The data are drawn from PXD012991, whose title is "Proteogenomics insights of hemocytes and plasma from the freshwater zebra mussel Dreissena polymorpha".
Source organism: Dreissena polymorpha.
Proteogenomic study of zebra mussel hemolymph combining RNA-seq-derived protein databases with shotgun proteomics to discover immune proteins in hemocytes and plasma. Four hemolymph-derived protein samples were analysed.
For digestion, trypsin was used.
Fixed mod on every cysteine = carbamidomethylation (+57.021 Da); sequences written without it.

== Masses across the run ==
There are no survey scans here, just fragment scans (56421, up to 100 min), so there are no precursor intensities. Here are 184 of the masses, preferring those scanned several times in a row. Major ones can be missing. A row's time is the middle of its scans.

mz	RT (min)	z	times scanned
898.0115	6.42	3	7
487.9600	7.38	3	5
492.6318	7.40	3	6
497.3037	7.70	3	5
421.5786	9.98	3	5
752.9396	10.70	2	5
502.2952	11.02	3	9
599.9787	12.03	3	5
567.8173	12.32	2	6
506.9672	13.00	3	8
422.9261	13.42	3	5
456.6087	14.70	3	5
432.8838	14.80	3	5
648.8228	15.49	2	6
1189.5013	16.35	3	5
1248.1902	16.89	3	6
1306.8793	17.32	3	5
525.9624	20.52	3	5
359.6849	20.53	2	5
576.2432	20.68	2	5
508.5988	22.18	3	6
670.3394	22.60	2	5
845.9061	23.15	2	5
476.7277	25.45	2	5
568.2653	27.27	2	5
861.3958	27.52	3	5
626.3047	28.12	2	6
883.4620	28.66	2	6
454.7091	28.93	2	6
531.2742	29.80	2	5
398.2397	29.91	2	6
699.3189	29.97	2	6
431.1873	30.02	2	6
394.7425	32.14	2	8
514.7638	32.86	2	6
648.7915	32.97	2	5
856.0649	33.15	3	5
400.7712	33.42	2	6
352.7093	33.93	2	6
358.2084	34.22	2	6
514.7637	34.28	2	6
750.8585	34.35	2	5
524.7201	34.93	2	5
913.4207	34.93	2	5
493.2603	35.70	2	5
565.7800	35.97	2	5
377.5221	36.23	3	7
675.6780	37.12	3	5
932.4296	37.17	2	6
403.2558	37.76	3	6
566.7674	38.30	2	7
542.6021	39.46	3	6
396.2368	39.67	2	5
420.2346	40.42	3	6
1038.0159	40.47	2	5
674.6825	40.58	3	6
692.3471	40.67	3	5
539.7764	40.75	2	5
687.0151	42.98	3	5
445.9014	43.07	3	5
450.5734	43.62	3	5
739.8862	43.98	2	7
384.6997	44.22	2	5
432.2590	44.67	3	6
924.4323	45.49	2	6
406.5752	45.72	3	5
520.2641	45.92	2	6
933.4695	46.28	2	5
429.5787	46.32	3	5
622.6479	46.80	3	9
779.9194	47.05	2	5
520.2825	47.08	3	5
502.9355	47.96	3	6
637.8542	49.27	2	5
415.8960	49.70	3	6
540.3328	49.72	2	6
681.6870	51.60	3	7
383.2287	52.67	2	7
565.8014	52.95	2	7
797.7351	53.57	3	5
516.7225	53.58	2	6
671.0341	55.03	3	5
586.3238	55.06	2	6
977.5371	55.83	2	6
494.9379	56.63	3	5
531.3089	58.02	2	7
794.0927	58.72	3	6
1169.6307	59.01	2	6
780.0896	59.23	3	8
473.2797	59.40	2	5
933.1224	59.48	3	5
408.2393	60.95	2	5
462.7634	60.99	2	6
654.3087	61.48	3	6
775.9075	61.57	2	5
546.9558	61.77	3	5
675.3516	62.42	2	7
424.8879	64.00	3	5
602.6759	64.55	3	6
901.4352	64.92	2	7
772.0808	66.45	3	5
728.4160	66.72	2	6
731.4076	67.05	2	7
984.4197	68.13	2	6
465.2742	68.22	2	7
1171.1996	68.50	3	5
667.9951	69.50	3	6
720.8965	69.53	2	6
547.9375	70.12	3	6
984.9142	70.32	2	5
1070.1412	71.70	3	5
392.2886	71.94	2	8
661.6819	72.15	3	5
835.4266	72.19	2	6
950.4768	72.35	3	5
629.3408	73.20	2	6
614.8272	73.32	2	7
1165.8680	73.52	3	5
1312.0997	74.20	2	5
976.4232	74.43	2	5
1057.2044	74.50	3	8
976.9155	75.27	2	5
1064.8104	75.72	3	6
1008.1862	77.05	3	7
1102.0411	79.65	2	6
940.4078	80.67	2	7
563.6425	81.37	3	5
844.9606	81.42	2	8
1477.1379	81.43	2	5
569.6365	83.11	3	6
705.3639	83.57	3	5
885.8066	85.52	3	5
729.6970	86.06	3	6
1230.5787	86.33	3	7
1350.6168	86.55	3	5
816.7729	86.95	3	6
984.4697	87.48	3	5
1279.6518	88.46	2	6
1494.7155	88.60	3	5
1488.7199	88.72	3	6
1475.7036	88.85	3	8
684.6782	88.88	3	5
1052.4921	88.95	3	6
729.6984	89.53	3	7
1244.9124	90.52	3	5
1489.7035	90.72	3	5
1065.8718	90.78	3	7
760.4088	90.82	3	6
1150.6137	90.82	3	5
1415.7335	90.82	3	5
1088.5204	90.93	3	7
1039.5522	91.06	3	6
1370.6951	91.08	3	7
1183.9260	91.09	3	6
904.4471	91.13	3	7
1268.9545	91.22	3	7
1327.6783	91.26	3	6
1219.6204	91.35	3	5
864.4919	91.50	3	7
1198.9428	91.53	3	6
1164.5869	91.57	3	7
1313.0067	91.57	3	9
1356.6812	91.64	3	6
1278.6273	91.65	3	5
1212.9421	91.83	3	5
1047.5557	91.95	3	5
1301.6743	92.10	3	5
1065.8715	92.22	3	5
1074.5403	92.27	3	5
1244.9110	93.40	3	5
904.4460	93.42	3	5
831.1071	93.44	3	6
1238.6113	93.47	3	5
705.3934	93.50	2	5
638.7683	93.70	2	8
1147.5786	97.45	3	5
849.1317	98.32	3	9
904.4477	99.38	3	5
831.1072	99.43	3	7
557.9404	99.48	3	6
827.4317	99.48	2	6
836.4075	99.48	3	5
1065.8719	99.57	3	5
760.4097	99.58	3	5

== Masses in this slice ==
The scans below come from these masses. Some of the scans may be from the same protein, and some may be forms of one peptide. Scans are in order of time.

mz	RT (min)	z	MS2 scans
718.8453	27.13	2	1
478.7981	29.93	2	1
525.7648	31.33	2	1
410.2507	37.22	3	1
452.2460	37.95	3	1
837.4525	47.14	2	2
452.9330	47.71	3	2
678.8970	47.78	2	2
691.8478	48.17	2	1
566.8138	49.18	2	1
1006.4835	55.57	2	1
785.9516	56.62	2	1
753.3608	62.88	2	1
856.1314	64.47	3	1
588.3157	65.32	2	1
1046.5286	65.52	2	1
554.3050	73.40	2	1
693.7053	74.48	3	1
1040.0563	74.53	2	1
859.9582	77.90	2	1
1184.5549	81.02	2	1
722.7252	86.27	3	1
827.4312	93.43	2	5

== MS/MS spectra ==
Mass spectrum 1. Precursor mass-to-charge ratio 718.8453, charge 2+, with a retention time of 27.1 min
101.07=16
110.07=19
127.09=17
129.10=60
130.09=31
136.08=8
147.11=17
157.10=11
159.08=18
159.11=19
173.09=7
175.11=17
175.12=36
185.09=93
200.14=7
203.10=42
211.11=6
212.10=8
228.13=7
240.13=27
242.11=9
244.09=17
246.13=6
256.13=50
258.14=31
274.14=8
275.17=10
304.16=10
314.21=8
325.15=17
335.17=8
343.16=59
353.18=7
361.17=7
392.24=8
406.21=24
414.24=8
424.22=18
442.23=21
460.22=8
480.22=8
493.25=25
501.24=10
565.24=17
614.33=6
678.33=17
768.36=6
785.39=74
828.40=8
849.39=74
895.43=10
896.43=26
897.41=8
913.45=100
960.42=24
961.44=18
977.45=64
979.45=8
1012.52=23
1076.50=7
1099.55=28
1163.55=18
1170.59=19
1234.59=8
Proposed peptide: TTASVQGNLNM[+15.9949]ER (0.99)
From: VWFD domain-containing protein (DPMN_085264, A0A9D3YFR2)
Peak labels:
- 101.07: imm. Q
- 159.08: AS internal
- 173.09: TA internal
- 175.11: a2+
- 175.12: y1+
- 185.09: b2-H2O+
- 200.14: VQ-CO internal
- 203.10: b2+
- 228.13: VQ internal
- 240.13: ASV-H2O internal
- 256.13: b3-H2O+
- 258.14: ASV internal
- 274.14: b3+
- 304.16: y2+
- 343.16: b4-H2O+
- 361.17: b4+
- 442.23: b5-H2O+
- 480.22: y8-H2O++
- 501.24: y4-CH4SO+
- 565.24: y4+
- 614.33: y5-CH4SO+
- 678.33: y5+
- 785.39: y7-CH4SO+
- 849.39: y7+
- 913.45: y8-CH4SO+
- 960.42: y8-NH3+
- 977.45: y8+
- 1012.52: y9-CH4SO+
- 1076.50: y9+
- 1099.55: y10-CH4SO+
- 1163.55: y10+
- 1170.59: y11-CH4SO+
- 1234.59: y11+

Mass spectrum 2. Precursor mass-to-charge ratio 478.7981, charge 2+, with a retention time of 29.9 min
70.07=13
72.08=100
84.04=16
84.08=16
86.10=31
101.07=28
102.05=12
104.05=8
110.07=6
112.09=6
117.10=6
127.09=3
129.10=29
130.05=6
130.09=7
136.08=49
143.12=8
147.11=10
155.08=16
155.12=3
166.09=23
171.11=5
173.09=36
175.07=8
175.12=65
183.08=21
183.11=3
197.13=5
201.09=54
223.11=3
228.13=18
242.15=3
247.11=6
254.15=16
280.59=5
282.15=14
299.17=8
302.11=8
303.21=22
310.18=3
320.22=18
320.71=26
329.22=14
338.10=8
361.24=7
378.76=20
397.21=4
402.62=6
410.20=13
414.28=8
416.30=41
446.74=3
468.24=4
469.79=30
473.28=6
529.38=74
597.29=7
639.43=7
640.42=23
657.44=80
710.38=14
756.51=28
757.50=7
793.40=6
Proposed peptide: EAVQLLKR (0.99)
From: Large ribosomal subunit protein uL4 C-terminal domain-containing protein (DPMN_106586, A0A9D4QJX5)
Peak labels:
- 72.08: imm. V
- 84.04: imm. E-H2O
- 84.08: imm. K-NH3
- 86.10: imm. L/I
- 101.07: imm. Q
- 102.05: a1+
- 112.09: imm. R-NH3
- 143.12: AV-CO internal
- 171.11: AV internal
- 173.09: a2+
- 175.12: y1+
- 183.08: b2-H2O+
- 201.09: b2+
- 228.13: VQ internal
- 242.15: QL internal
- 282.15: b3-H2O+
- 299.17: AVQ internal
- 303.21: y2+
- 320.71: y5-NH3++
- 329.22: y5++
- 378.76: y6++
- 410.20: b4-H2O+
- 414.28: y7++
- 416.30: y3+
- 469.79: prec-H2O++
- 529.38: y4+
- 640.42: y5-NH3+
- 657.44: y5+
- 756.51: y6+

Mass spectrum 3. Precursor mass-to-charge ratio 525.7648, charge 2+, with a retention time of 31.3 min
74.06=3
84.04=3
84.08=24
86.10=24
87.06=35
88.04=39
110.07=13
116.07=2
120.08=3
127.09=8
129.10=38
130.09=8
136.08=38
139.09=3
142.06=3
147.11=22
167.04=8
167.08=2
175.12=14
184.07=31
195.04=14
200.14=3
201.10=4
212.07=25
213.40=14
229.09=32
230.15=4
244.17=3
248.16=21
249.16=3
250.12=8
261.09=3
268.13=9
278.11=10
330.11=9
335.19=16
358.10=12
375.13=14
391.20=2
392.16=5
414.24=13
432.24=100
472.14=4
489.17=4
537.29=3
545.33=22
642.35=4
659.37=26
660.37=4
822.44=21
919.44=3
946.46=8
Proposed peptide: NNYNLPSTK (0.99)
From: Large ribosomal subunit protein uL4 C-terminal domain-containing protein (DPMN_106586, A0A9D4QJX5)
Peak labels:
- 74.06: imm. T
- 84.08: imm. K-NH3
- 86.10: imm. L/I
- 87.06: a1+
- 129.10: y1-H2O+
- 130.09: y1-NH3+
- 136.08: imm. Y
- 147.11: y1+
- 201.10: a2+
- 212.07: b2-NH3+
- 229.09: b2+
- 230.15: y2-H2O+
- 248.16: y2+
- 250.12: NY-CO internal
- 278.11: NY internal
- 335.19: y3+
- 375.13: b3-NH3+
- 391.20: YNL internal
- 392.16: b3+
- 414.24: y4-H2O+
- 432.24: y4+
- 489.17: b4-NH3+
- 545.33: y5+
- 642.35: y6-NH3+
- 659.37: y6+
- 822.44: y7+

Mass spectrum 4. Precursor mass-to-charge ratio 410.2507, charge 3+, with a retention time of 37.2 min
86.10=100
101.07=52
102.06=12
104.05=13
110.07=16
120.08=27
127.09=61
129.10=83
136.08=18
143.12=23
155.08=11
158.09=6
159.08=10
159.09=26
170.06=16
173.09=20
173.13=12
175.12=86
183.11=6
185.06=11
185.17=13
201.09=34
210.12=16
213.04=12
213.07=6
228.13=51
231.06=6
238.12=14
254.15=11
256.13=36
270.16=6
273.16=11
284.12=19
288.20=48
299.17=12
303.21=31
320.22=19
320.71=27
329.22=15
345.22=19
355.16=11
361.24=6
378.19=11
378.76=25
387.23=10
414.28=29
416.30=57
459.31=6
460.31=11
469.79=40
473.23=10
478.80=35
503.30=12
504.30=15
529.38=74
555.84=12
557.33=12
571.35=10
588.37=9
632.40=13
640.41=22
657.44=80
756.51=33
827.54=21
Against scan 2, this peptide measures about 272.15 Da heavier. Recurring here: that scan's y2+, y3+, y4+, y5+, y5++, y6+, y6++ and y7++. Shifted by that mass: scan 2's b2+ to 473.23 (b4+ here).
Proposed peptide: TK[+43.0058]EAVQLLKR (0.90)
From: Large ribosomal subunit protein uL4 C-terminal domain-containing protein (DPMN_106586, A0A9D4QJX5)
Peak labels:
- 86.10: imm. L/I
- 101.07: imm. Q
- 102.06: imm. E
- 158.09: y1-NH3+
- 173.09: EA-CO internal
- 175.12: y1+
- 201.09: EA internal
- 228.13: VQ internal
- 256.13: b2-NH3+
- 273.16: b2+
- 303.21: y2+
- 320.71: y5-NH3++
- 329.22: y5++
- 378.76: y6++
- 414.28: y7++
- 416.30: y3+
- 469.79: y8-H2O++
- 473.23: b4+
- 478.80: y8++
- 529.38: y4+
- 555.84: y9-NH3++
- 640.41: y5-NH3+
- 657.44: y5+
- 756.51: y6+
- 827.54: y7+

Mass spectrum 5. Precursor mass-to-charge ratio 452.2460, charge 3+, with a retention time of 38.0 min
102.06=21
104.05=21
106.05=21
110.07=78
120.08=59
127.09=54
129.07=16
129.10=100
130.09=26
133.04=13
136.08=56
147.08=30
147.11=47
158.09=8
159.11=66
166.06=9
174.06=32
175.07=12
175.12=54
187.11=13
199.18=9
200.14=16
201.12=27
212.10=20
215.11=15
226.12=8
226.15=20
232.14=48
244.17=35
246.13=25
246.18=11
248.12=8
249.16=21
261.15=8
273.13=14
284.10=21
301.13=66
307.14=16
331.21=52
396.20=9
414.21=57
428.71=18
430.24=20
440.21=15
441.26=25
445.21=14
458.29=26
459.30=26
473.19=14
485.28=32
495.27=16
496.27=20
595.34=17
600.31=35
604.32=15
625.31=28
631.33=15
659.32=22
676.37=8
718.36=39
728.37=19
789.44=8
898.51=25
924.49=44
Proposed peptide: IYHPNIDK[+43.0058]VGR (0.90)
From: UBC core domain-containing protein (DPMN_121112, A0A9D4JQT1)
Peak labels:
- 110.07: imm. H
- 136.08: imm. Y
- 158.09: y1-NH3+
- 175.12: y1+
- 215.11: y2-NH3+
- 232.14: y2+
- 249.16: a2+
- 331.21: y3+
- 396.20: b3-H2O+
- 414.21: b3+
- 485.28: y4-NH3+
- 600.31: y5-NH3+
- 625.31: b5+
- 924.49: y8-NH3+

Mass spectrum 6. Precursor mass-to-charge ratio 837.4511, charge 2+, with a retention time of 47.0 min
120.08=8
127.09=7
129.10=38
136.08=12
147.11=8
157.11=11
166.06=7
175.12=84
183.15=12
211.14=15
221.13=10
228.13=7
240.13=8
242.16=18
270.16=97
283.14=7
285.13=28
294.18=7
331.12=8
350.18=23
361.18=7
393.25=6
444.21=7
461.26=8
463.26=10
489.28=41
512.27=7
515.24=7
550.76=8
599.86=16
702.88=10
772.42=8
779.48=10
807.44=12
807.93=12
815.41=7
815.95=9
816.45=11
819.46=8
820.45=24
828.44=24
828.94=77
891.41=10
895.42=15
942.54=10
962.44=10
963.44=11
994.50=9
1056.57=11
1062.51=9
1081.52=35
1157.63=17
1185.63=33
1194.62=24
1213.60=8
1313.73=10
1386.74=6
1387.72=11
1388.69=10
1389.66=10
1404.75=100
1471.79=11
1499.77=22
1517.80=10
Proposed peptide: [+42.0106]-ARPLLSVYNEKGER (0.99)
From: Large ribosomal subunit protein uL4 C-terminal domain-containing protein (DPMN_106586, A0A9D4QJX5)
Peak labels:
- 136.08: imm. Y
- 157.11: y1-H2O+
- 175.12: y1+
- 183.15: PL-CO internal
- 211.14: PL internal
- 242.16: a2+
- 270.16: b2+
- 350.18: b3-NH3+
- 361.18: y3+
- 444.21: EKGE internal
- 463.26: b4-NH3+
- 489.28: y4+
- 702.88: y12++
- 772.42: y13-NH3++
- 779.48: b7+
- 828.44: prec-H2O++
- 828.94: prec-NH3++
- 895.42: y7+
- 942.54: b8+
- 994.50: y8+
- 1056.57: b9+
- 1081.52: y9+
- 1157.63: a10+
- 1185.63: b10+
- 1194.62: y10+
- 1386.74: y12-H2O+
- 1387.72: y12-NH3+
- 1404.75: y12+

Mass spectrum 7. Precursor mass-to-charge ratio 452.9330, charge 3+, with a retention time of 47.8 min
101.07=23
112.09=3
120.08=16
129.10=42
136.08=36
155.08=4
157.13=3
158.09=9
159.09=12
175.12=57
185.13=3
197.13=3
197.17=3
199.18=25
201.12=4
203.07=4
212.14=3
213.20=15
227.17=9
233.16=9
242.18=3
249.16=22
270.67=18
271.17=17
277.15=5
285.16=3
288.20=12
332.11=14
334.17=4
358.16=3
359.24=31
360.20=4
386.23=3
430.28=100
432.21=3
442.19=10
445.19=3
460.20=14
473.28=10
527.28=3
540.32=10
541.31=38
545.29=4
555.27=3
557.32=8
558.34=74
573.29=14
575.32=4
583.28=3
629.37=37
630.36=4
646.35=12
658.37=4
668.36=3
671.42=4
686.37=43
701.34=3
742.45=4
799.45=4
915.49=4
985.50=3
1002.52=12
Proposed peptide: LLKSDEIQAALR (0.99)
From: Large ribosomal subunit protein uL4 C-terminal domain-containing protein (DPMN_106586, A0A9D4QJX5)
Peak labels:
- 101.07: imm. Q
- 112.09: imm. R-NH3
- 157.13: AL-CO internal
- 158.09: y1-NH3+
- 175.12: y1+
- 185.13: AL internal
- 199.18: a2+
- 203.07: SD internal
- 227.17: b2+
- 242.18: LK internal
- 271.17: y2-NH3+
- 288.20: y2+
- 332.11: SDE internal
- 358.16: DEI internal
- 359.24: y3+
- 430.28: y4+
- 445.19: SDEI internal
- 460.20: KSDE internal
- 541.31: y5-NH3+
- 558.34: y5+
- 658.37: a6+
- 668.36: b6-H2O+
- 671.42: y6+
- 686.37: b6+
- 799.45: b7+
- 915.49: y8+
- 1002.52: y9+

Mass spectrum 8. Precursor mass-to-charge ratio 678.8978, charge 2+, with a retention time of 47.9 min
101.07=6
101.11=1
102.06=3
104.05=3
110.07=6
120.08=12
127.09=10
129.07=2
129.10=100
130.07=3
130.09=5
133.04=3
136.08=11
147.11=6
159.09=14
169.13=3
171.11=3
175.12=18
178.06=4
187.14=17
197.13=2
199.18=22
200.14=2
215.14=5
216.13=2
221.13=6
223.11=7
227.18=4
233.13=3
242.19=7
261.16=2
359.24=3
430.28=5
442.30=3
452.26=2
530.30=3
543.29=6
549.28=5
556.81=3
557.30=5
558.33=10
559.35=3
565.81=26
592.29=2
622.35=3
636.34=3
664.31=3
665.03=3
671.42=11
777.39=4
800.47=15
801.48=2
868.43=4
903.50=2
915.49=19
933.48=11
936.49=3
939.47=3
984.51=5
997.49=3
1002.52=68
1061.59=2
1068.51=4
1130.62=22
Same neutral mass as scan 7, at another charge and at about the same time. Shared peaks include that scan's b2+, y1+, y3+, y4+, y5+, y6+, y8+ and y9+.
Proposed peptide: LLKSDEIQAALR (0.99)
From: Large ribosomal subunit protein uL4 C-terminal domain-containing protein (DPMN_106586, A0A9D4QJX5)
Peak labels:
- 101.07: imm. Q
- 101.11: imm. K
- 102.06: imm. E
- 175.12: y1+
- 199.18: a2+
- 216.13: KS internal
- 227.18: b2+
- 242.19: LK internal
- 359.24: y3+
- 430.28: y4+
- 442.30: b4+
- 556.81: y10-H2O++
- 557.30: y10-NH3++
- 558.33: y5+
- 565.81: y10++
- 622.35: y11++
- 671.42: y6+
- 800.47: y7+
- 915.49: y8+
- 984.51: y9-H2O+
- 1002.52: y9+
- 1130.62: y10+

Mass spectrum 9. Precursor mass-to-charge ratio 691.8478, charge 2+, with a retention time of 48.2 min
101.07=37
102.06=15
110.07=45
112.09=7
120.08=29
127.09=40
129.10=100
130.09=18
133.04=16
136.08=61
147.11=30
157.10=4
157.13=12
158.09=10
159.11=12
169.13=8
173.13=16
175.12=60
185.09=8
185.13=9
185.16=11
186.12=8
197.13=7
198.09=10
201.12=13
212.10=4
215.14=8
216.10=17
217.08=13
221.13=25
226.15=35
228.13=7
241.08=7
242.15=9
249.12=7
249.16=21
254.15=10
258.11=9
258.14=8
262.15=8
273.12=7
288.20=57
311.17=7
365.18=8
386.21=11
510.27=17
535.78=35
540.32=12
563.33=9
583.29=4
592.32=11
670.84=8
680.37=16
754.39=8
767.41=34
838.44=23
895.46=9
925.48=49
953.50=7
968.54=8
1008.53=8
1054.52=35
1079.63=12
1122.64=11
Proposed peptide: LSQESASGIFTSR (0.99)
From: a variant or close relative of VWFD domain-containing protein (DPMN_085264, A0A9D3YFR2)
Peak labels:
- 101.07: imm. Q
- 102.06: imm. E
- 112.09: imm. R-NH3
- 120.08: imm. F
- 158.09: y1-NH3+
- 173.13: a2+
- 175.12: y1+
- 198.09: ASG-H2O internal
- 201.12: b2+
- 216.10: ASG internal
- 258.14: SGI internal
- 262.15: y2+
- 311.17: b3-H2O+
- 510.27: y4+
- 680.37: y6+
- 767.41: y7+
- 838.44: y8+
- 925.48: y9+
- 1054.52: y10+

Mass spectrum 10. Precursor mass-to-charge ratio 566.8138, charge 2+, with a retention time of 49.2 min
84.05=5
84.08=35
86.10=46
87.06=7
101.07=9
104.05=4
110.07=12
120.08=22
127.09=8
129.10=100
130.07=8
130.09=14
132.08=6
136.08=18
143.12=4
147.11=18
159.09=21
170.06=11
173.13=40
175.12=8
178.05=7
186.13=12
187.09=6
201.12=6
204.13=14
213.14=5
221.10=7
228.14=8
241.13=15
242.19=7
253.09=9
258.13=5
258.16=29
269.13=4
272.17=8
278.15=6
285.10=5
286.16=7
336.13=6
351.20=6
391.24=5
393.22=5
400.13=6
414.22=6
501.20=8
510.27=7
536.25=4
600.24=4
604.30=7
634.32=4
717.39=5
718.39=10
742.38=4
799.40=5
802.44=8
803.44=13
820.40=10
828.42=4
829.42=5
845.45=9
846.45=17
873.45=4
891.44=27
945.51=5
Proposed peptide: LKAWQDIMK (0.99)
From: Large ribosomal subunit protein uL4 C-terminal domain-containing protein (DPMN_106586, A0A9D4QJX5)
Peak labels:
- 84.05: imm. Q-NH3
- 84.08: imm. K-NH3
- 86.10: imm. L/I
- 101.07: imm. Q
- 104.05: imm. M
- 129.10: y1-H2O+
- 130.09: y1-NH3+
- 147.11: y1+
- 159.09: imm. W
- 242.19: b2+
- 278.15: y2+
- 391.24: y3+
- 510.27: y8++
- 634.32: y5+
- 742.38: b6+
- 820.40: y6+
- 891.44: y7+

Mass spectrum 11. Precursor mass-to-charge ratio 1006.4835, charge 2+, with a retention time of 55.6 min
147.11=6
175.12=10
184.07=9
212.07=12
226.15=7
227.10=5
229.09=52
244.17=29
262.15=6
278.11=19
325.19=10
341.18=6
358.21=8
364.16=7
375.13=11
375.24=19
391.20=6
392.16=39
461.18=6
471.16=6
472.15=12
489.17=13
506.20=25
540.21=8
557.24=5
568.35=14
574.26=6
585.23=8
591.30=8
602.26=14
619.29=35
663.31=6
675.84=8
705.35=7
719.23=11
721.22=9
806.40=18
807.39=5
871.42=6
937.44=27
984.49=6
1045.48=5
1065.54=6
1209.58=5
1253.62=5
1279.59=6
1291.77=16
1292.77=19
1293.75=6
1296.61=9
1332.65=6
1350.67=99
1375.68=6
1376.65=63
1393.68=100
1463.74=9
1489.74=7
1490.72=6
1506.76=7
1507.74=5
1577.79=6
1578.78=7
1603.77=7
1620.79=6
Relative to scan 3, this peptide measures about 961.44 Da heavier. Shared peaks include scan 3's b2+ and b3+. Moved by the same mass: scan 3's y2+ to 1209.58 (y10+ here), y3+ to 1296.61 (y11+ here), y4+ to 1393.68 (y12+ here), y5+ to 1506.76 (y13+ here), y6+ to 1620.79 (y14+ here).
Proposed peptide: NNYNLPSTK[+43.0058]MTNTDLSR (0.85)
From: Large ribosomal subunit protein uL4 C-terminal domain-containing protein (DPMN_106586, A0A9D4QJX5)
Peak labels:
- 175.12: y1+
- 212.07: b2-NH3+
- 229.09: b2+
- 262.15: y2+
- 278.11: NY internal
- 325.19: NLP internal
- 358.21: y3-NH3+
- 364.16: a3+
- 375.13: b3-NH3+
- 375.24: y3+
- 391.20: YNL internal
- 392.16: b3+
- 489.17: b4-NH3+
- 506.20: b4+
- 602.26: b5-NH3+
- 619.29: b5+
- 705.35: y6+
- 806.40: y7+
- 937.44: y8+
- 1209.58: y10+
- 1279.59: y11-NH3+
- 1296.61: y11+
- 1375.68: y12-H2O+
- 1376.65: y12-NH3+
- 1393.68: y12+
- 1489.74: y13-NH3+
- 1506.76: y13+
- 1603.77: y14-NH3+
- 1620.79: y14+

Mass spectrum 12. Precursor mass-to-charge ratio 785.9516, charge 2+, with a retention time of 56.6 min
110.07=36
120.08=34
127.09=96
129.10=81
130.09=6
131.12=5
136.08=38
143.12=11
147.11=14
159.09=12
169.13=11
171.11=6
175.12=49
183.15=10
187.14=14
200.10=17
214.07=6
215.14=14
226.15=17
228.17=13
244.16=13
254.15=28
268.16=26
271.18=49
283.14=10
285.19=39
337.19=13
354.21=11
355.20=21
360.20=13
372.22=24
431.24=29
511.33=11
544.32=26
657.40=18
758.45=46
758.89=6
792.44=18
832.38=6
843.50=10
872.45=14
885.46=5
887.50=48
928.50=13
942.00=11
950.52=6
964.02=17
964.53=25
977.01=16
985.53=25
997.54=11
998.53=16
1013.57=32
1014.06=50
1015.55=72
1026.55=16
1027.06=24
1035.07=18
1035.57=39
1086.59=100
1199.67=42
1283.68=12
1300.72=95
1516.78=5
Proposed peptide: VK[+43.0058]TLAQETIIANAR (0.80); else [+43.0058]-VKTLAQETIIANAR (0.10)
The peaks do not settle the modification site.
From: Glucosamine-6-phosphate isomerase (DPMN_115620, A0A9D4QTI7)
Peak labels under the best match:
- 175.12: y1+
- 187.14: TL-CO internal
- 200.10: AQ internal
- 215.14: TL internal
- 254.15: b2-NH3+
- 271.18: b2+
- 354.21: b3-H2O+
- 355.20: b3-NH3+
- 360.20: y3+
- 372.22: b3+
- 431.24: y4+
- 544.32: y5+
- 657.40: y6+
- 758.45: y7+
- 887.50: y8+
- 997.54: y9-H2O+
- 998.53: y9-NH3+
- 1015.55: y9+
- 1086.59: y10+
- 1199.67: y11+
- 1283.68: y12-NH3+
- 1300.72: y12+

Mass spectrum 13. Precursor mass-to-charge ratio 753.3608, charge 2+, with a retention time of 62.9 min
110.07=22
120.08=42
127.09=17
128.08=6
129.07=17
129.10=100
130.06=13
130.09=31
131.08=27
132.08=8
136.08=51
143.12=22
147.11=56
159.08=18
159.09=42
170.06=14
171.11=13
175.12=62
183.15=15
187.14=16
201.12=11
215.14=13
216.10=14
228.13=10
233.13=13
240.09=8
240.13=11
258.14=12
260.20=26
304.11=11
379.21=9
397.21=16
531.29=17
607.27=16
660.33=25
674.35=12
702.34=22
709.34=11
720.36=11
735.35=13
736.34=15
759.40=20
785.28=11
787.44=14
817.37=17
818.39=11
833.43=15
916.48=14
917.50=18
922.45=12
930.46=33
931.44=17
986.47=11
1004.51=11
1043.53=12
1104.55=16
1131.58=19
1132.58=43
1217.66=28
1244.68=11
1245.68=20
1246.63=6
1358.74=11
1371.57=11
Proposed peptide: SASDTIIDGTFSYK isolated at M+1 (0.99)
From: VWFD domain-containing protein (DPMN_085264, A0A9D3YFR2)
Peak labels:
- 120.08: imm. F
- 129.10: y1-H2O+
- 130.09: y1-NH3+
- 131.08: a2+
- 136.08: imm. Y
- 147.11: y1+
- 159.08: b2+
- 304.11: SDT internal
- 397.21: y3+
- 702.34: y6+
- 709.34: y13++
- 817.37: y7+
- 930.46: y8+
- 1043.53: y9+

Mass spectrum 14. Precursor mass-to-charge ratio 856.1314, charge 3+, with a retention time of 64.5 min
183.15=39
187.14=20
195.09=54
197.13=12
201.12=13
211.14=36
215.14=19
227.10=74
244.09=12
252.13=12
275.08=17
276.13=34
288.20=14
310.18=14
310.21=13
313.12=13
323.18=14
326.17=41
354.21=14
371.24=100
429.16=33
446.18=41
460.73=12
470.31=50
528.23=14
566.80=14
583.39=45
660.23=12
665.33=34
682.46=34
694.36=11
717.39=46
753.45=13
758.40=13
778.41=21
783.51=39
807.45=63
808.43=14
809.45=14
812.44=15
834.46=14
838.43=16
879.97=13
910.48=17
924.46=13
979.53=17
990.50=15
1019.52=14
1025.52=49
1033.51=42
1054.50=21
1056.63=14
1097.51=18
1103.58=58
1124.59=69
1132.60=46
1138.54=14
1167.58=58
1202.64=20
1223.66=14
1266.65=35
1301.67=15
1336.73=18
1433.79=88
Proposed peptide: GHKIEEIPEVPLVVTDKIEEYK isolated at M+1 (0.99)
From: Large ribosomal subunit protein uL4 C-terminal domain-containing protein (DPMN_106586, A0A9D4QJX5)
Peak labels:
- 195.09: b2+
- 310.18: y2+
- 310.21: VPL internal
- 323.18: b3+
- 326.17: PEV internal
- 566.80: b10++
- 694.36: b6+
- 717.39: y12++
- 807.45: b7+
- 809.45: y6+
- 812.44: b15-H2O++
- 879.97: y15++
- 924.46: y7+
- 1025.52: y8+
- 1033.51: b9+
- 1124.59: y9+
- 1132.60: b10+
- 1223.66: y10+
- 1336.73: y11+
- 1433.79: y12+

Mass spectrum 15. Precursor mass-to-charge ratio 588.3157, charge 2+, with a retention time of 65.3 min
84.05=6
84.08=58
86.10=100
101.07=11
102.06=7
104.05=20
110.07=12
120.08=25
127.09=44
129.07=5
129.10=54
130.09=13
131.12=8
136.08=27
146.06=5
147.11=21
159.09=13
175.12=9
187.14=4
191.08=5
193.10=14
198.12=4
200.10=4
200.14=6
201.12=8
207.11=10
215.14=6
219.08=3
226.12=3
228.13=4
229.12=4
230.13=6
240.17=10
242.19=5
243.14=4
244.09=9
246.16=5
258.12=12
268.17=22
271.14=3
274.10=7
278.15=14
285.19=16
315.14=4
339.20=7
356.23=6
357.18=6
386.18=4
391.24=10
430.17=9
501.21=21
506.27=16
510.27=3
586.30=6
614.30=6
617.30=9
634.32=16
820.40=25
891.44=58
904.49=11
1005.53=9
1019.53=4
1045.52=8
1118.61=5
Against scan 10, the neutral mass is about 43.00 Da heavier. The peaks in common include that scan's y1+, y2+, y3+, y5+, y6+ and y7+. Moved by the same mass: scan 10's b2+ to 285.19.
Proposed peptide: LK[+43.0058]AWQDIMK (0.65); else [+43.0058]-LKAWQDIMK (0.20)
The peaks do not settle the modification site.
From: Large ribosomal subunit protein uL4 C-terminal domain-containing protein (DPMN_106586, A0A9D4QJX5)
Peak labels under the best match:
- 84.05: imm. Q-NH3
- 84.08: imm. K-NH3
- 86.10: imm. L/I
- 101.07: imm. Q
- 104.05: imm. M
- 129.10: y1-H2O+
- 130.09: y1-NH3+
- 147.11: y1+
- 159.09: imm. W
- 201.12: DI-CO internal
- 229.12: DI internal
- 230.13: AW-CO internal
- 244.09: QD internal
- 258.12: AW internal
- 268.17: b2-NH3+
- 278.15: y2+
- 285.19: b2+
- 315.14: WQ internal
- 339.20: b3-NH3+
- 356.23: b3+
- 357.18: QDI internal
- 386.18: AWQ internal
- 391.24: y3+
- 430.17: WQD internal
- 501.21: AWQD internal
- 506.27: y4+
- 617.30: y5-NH3+
- 634.32: y5+
- 820.40: y6+
- 891.44: y7+
- 1045.52: y8-NH3+

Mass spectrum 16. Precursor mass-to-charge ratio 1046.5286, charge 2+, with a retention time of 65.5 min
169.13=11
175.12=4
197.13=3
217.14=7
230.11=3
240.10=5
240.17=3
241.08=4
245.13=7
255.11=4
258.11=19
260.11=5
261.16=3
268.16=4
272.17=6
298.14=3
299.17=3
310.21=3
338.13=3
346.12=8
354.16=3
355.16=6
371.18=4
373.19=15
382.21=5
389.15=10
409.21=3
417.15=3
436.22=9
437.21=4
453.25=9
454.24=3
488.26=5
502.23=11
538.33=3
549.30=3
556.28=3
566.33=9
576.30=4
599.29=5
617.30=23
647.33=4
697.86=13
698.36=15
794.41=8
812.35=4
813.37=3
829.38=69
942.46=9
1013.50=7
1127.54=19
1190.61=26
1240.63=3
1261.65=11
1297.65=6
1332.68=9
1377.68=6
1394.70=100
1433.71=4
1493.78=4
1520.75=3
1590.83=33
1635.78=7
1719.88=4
Proposed peptide: LMQEPVPGINAIPDEQNAR (0.99)
From: UBC core domain-containing protein (DPMN_121112, A0A9D4JQT1)
Peak labels:
- 169.13: PV-CO internal
- 175.12: y1+
- 197.13: PV internal
- 217.14: a2+
- 230.11: QE-CO internal
- 240.10: QE-H2O internal
- 245.13: b2+
- 258.11: QE internal
- 260.11: MQ internal
- 268.16: PGI internal
- 299.17: INA internal
- 355.16: QEP internal
- 373.19: b3+
- 382.21: PGIN internal
- 389.15: MQE internal
- 453.25: PGINA internal
- 488.26: y4+
- 502.23: b4+
- 566.33: PGINAI internal
- 599.29: b5+
- 617.30: y5+
- 697.86: y13++
- 698.36: b6+
- 812.35: y7-NH3+
- 829.38: y7+
- 942.46: y8+
- 1013.50: y9+
- 1127.54: y10+
- 1240.63: y11+
- 1297.65: y12+
- 1377.68: y13-NH3+
- 1394.70: y13+
- 1493.78: y14+
- 1590.83: y15+
- 1719.88: y16+
Likely interfering peptide: ANCIDSTAAPEAVFASEVNK [z=2] - y2+ 261.16, b3+ 346.12, y5+ 576.30, y6+ 647.33, y7+ 794.41, y11+ 1190.61, y12+ 1261.65, y13+ 1332.68, y15+ 1520.75, y16+ 1635.78

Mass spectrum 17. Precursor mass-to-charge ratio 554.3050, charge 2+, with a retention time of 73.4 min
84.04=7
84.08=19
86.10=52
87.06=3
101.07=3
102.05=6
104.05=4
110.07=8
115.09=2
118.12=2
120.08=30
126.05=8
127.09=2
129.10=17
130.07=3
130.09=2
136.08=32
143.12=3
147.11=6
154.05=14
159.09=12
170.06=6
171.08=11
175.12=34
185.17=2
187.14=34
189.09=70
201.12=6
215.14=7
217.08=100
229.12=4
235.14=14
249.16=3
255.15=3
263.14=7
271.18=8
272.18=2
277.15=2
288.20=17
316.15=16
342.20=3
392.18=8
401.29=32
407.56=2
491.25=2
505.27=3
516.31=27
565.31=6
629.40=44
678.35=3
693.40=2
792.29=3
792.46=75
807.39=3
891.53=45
Proposed peptide: SEVYLDLLR (0.99)
From: CNH domain-containing protein (DPMN_090461, A0A9D4KZR8)
Peak labels:
- 84.04: imm. E-H2O
- 86.10: imm. L/I
- 102.05: imm. E
- 136.08: imm. Y
- 175.12: y1+
- 189.09: a2+
- 201.12: EV-CO internal
- 217.08: b2+
- 229.12: EV internal
- 235.14: VY-CO internal
- 249.16: YL-CO internal
- 263.14: VY internal
- 271.18: y2-NH3+
- 277.15: YL internal
- 288.20: y2+
- 316.15: b3+
- 342.20: LDL internal
- 392.18: EVY internal
- 401.29: y3+
- 491.25: VYLD internal
- 505.27: EVYL internal
- 516.31: y4+
- 629.40: y5+
- 792.46: y6+
- 891.53: y7+

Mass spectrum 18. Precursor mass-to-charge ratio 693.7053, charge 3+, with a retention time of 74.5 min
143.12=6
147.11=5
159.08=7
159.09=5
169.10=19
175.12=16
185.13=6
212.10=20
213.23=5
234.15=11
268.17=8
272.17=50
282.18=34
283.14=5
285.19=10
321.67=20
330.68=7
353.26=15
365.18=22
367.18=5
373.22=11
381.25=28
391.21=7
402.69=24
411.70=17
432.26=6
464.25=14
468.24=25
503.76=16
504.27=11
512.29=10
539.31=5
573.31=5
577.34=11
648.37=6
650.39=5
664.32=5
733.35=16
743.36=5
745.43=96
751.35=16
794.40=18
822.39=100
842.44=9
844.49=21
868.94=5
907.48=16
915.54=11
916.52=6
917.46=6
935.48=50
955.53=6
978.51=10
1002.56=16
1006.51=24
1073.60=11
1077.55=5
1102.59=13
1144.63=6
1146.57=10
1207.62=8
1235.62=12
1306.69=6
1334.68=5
Proposed peptide: RYALCSALAASAVPALVMSK (0.99)
From: Large ribosomal subunit protein uL4 C-terminal domain-containing protein (DPMN_106586, A0A9D4QJX5)
Peak labels:
- 147.11: y1+
- 159.08: SA internal
- 169.10: PA internal
- 185.13: AL internal
- 234.15: y2+
- 268.17: AVP internal
- 282.18: PAL internal
- 365.18: y3+
- 367.18: b6-H2O++
- 373.22: y7++
- 381.25: VPAL internal
- 391.21: b3+
- 402.69: b7-H2O++
- 411.70: b7++
- 464.25: y4+
- 468.24: b8++
- 503.76: b9++
- 512.29: PALVM internal
- 577.34: y5+
- 648.37: y6+
- 664.32: b5+
- 733.35: b6-H2O+
- 745.43: y7+
- 751.35: b6+
- 794.40: a7+
- 822.39: b7+
- 844.49: y8+
- 907.48: a8+
- 915.54: y9+
- 917.46: b8-H2O+
- 935.48: b8+
- 978.51: a9+
- 1002.56: y10+
- 1006.51: b9+
- 1073.60: y11+
- 1077.55: b10+
- 1144.63: y12+
- 1146.57: b11-H2O+
- 1207.62: a12+
- 1235.62: b12+
- 1306.69: a13+
- 1334.68: b13+

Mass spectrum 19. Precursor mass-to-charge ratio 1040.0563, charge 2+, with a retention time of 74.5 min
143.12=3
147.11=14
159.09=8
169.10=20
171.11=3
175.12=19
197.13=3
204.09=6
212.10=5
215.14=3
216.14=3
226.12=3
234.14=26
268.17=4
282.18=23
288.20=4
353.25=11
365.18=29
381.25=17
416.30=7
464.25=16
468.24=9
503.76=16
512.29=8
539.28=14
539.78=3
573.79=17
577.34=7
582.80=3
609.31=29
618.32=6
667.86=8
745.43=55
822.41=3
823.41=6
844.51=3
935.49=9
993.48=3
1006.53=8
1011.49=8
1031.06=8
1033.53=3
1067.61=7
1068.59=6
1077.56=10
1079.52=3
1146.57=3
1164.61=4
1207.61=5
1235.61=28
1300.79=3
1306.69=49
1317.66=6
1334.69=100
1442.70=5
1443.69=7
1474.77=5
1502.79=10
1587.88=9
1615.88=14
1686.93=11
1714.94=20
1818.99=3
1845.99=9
The same neutral mass as scan 18, in a different charge state and at about the same time. The peaks in common include that scan's b13+, y1+, y2+, y3+, y4+, y5+, y7+ and y8+.
Proposed peptide: RYALCSALAASAVPALVMSK (0.99)
From: Large ribosomal subunit protein uL4 C-terminal domain-containing protein (DPMN_106586, A0A9D4QJX5)
Peak labels:
- 143.12: AV-CO internal
- 147.11: y1+
- 169.10: PA internal
- 171.11: AV internal
- 197.13: VP internal
- 216.14: y2-H2O+
- 234.14: y2+
- 268.17: AVP internal
- 282.18: PAL internal
- 365.18: y3+
- 381.25: VPAL internal
- 464.25: y4+
- 512.29: PALVM internal
- 539.28: b10++
- 573.79: b11-H2O++
- 577.34: y5+
- 582.80: b11++
- 609.31: b12-H2O++
- 618.32: b12++
- 667.86: b13++
- 745.43: y7+
- 844.51: y8+
- 935.49: b8+
- 1006.53: b9+
- 1031.06: prec-H2O++
- 1077.56: b10+
- 1146.57: b11-H2O+
- 1235.61: b12+
- 1317.66: b13-NH3+
- 1334.69: b13+
- 1502.79: b15+
- 1587.88: a16+
- 1615.88: b16+
- 1714.94: b17+
- 1845.99: b18+

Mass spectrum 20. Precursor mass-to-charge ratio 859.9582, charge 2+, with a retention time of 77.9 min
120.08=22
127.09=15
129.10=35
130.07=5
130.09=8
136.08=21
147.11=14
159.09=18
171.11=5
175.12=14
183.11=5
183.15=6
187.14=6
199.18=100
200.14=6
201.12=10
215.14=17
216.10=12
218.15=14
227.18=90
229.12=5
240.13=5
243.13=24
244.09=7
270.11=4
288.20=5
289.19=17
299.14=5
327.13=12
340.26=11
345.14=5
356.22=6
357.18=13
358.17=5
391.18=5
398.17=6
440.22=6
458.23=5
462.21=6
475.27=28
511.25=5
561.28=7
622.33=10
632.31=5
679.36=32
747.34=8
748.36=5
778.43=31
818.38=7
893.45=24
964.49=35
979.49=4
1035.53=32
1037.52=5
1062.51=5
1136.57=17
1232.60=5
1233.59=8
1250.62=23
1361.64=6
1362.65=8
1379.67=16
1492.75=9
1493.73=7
Proposed peptide: LIIENTAADVGFWAAK (0.99)
From: Glucosamine-6-phosphate isomerase (DPMN_115620, A0A9D4QTI7)
Peak labels:
- 120.08: imm. F
- 129.10: y1-H2O+
- 130.09: y1-NH3+
- 147.11: y1+
- 159.09: imm. W
- 199.18: a2+
- 200.14: y2-H2O+
- 201.12: y2-NH3+
- 215.14: IE-CO internal
- 216.10: NT internal
- 218.15: y2+
- 227.18: b2+
- 243.13: IE internal
- 244.09: EN internal
- 289.19: y3+
- 327.13: ENT-H2O internal
- 340.26: b3+
- 345.14: ENT internal
- 356.22: IIE internal
- 357.18: IEN internal
- 358.17: NTAA internal
- 391.18: GFW internal
- 458.23: IENT internal
- 462.21: GFWA internal
- 475.27: y4+
- 622.33: y5+
- 679.36: y6+
- 778.43: y7+
- 893.45: y8+
- 964.49: y9+
- 1035.53: y10+
- 1136.57: y11+
- 1232.60: y12-H2O+
- 1233.59: y12-NH3+
- 1250.62: y12+
- 1361.64: y13-H2O+
- 1362.65: y13-NH3+
- 1379.67: y13+
- 1492.75: y14+

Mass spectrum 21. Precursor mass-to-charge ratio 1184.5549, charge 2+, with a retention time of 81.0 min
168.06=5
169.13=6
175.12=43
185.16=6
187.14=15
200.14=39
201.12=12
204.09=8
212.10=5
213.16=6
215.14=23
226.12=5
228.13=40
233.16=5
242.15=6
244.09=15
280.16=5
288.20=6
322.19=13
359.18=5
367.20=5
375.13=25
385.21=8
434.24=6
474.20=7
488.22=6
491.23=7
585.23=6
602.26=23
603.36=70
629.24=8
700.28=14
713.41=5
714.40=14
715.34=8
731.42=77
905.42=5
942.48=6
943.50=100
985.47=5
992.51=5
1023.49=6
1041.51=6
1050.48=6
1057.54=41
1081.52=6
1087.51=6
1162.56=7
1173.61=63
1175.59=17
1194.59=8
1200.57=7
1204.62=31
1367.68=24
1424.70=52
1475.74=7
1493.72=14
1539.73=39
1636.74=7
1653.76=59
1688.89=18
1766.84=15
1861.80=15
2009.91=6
Proposed peptide: not identified
Some peaks fit a peptide that may have been co-isolated: NIMDQINNGYFNPDQPALFR [z=2] - y1+ 175.12, b2+ 228.13, y2+ 322.19, b3+ 359.18, b4+ 474.20, b5+ 602.26, y5+ 603.36, b6+ 715.34, y6+ 731.42, y8+ 943.50, y9+ 1057.54, y10+ 1204.62, y11+ 1367.68, y12+ 1424.70

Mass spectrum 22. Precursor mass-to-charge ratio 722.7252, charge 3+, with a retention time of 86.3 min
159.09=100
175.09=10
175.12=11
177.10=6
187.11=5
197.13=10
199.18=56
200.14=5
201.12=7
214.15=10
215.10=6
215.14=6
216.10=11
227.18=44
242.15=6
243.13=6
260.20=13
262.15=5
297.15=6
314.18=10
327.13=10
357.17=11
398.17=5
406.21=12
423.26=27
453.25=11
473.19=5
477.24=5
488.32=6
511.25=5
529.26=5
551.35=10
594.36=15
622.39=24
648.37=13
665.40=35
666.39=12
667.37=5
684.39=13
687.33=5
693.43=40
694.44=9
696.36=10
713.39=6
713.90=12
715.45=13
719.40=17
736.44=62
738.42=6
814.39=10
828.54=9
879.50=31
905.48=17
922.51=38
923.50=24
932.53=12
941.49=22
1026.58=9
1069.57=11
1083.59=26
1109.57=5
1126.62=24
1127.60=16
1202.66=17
Relative to scan 20, the neutral mass is about 447.25 Da heavier. Recurring here: scan 20's b2+. Moved by the same mass: that scan's y1+ to 594.36 (y4+ here), y2+ to 665.40 (y5+ here), y3+ to 736.44 (y6+ here), y4+ to 922.51 (y7+ here), y5+ to 1069.57 (y8+ here).
Proposed peptide: LIIENTAADVGFWAAK[+43.0058]YIK (0.90)
From: Glucosamine-6-phosphate isomerase (DPMN_115620, A0A9D4QTI7)
Peak labels:
- 159.09: imm. W
- 187.11: DV-CO internal
- 199.18: a2+
- 215.10: DV internal
- 215.14: IE-CO internal
- 216.10: NT internal
- 227.18: b2+
- 243.13: IE internal
- 260.20: y2+
- 314.18: AAK[+43.0058] internal
- 357.17: IEN internal
- 406.21: AK[+43.0058]Y internal
- 423.26: y3+
- 453.25: y7-NH3++
- 477.24: AAK[+43.0058]Y internal
- 594.36: y4+
- 648.37: y5-NH3+
- 665.40: y5+
- 667.37: b6-NH3+
- 684.39: b6+
- 719.40: y6-NH3+
- 736.44: y6+
- 905.48: y7-NH3+
- 922.51: y7+
- 941.49: b9+
- 1069.57: y8+
- 1109.57: y9-NH3+

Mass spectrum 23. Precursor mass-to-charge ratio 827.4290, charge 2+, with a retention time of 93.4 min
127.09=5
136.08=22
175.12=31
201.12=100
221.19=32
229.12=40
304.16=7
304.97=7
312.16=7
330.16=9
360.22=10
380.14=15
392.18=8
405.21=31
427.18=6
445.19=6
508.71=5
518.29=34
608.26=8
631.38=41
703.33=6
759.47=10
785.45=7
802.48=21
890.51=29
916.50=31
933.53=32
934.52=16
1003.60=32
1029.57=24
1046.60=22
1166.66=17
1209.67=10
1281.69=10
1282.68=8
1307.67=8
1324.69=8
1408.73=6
Proposed peptide: no peptide assigned

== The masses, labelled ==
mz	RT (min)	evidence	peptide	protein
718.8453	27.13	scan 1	TTASVQGNLNM[+15.9949]ER	VWFD domain-containing protein (A0A9D3YFR2)
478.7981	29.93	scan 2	EAVQLLKR	Large ribosomal subunit protein uL4 C-terminal domain-containing protein (A0A9D4QJX5)
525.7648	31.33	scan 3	NNYNLPSTK	Large ribosomal subunit protein uL4 C-terminal domain-containing protein (A0A9D4QJX5)
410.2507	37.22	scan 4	TK[+43.0058]EAVQLLKR	Large ribosomal subunit protein uL4 C-terminal domain-containing protein (A0A9D4QJX5)
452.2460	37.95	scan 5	IYHPNIDK[+43.0058]VGR	UBC core domain-containing protein (A0A9D4JQT1)
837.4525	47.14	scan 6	[+42.0106]-ARPLLSVYNEKGER	Large ribosomal subunit protein uL4 C-terminal domain-containing protein (A0A9D4QJX5)
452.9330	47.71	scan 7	LLKSDEIQAALR	Large ribosomal subunit protein uL4 C-terminal domain-containing protein (A0A9D4QJX5)
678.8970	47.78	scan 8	LLKSDEIQAALR	Large ribosomal subunit protein uL4 C-terminal domain-containing protein (A0A9D4QJX5)
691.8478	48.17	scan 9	LSQESASGIFTSR	a variant or close relative of VWFD domain-containing protein (A0A9D3YFR2)
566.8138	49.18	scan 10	LKAWQDIMK	Large ribosomal subunit protein uL4 C-terminal domain-containing protein (A0A9D4QJX5)
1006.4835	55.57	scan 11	NNYNLPSTK[+43.0058]MTNTDLSR	Large ribosomal subunit protein uL4 C-terminal domain-containing protein (A0A9D4QJX5)
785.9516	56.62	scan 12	VK[+43.0058]TLAQETIIANAR (site uncertain)	Glucosamine-6-phosphate isomerase (A0A9D4QTI7)
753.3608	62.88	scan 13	SASDTIIDGTFSYK isolated at M+1	VWFD domain-containing protein (A0A9D3YFR2)
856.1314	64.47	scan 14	GHKIEEIPEVPLVVTDKIEEYK isolated at M+1	Large ribosomal subunit protein uL4 C-terminal domain-containing protein (A0A9D4QJX5)
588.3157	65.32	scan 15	LK[+43.0058]AWQDIMK (site uncertain)	Large ribosomal subunit protein uL4 C-terminal domain-containing protein (A0A9D4QJX5)
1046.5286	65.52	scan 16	LMQEPVPGINAIPDEQNAR	UBC core domain-containing protein (A0A9D4JQT1)
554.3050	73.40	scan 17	SEVYLDLLR	CNH domain-containing protein (A0A9D4KZR8)
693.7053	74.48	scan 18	RYALCSALAASAVPALVMSK	Large ribosomal subunit protein uL4 C-terminal domain-containing protein (A0A9D4QJX5)
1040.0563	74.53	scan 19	RYALCSALAASAVPALVMSK	Large ribosomal subunit protein uL4 C-terminal domain-containing protein (A0A9D4QJX5)
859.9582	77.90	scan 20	LIIENTAADVGFWAAK	Glucosamine-6-phosphate isomerase (A0A9D4QTI7)
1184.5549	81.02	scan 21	not assigned	-
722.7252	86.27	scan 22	LIIENTAADVGFWAAK[+43.0058]YIK	Glucosamine-6-phosphate isomerase (A0A9D4QTI7)
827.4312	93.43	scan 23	not assigned	-

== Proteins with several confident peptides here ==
- Scans 1, 9 and 13: 3 peptides of VWFD domain-containing protein (DPMN_085264, A0A9D3YFR2) or of its close relatives.
- Scans 2, 3, 4, 6, 7, 8, 10, 11, 14, 15, 18 and 19: 9 peptides of Large ribosomal subunit protein uL4 C-terminal domain-containing protein (DPMN_106586, A0A9D4QJX5). These scans cover residues 2-15, 119-160, 162-180 and 273-301 of its 382 residues.
- Scans 5 and 16: 2 peptides of UBC core domain-containing protein (DPMN_121112, A0A9D4JQT1). These scans cover residues 16-34 and 76-86 of its 152 residues.
- Scans 12, 20 and 22: 3 peptides of Glucosamine-6-phosphate isomerase (DPMN_115620, A0A9D4QTI7). These scans cover residues 3-21 and 159-172 of its 270 residues.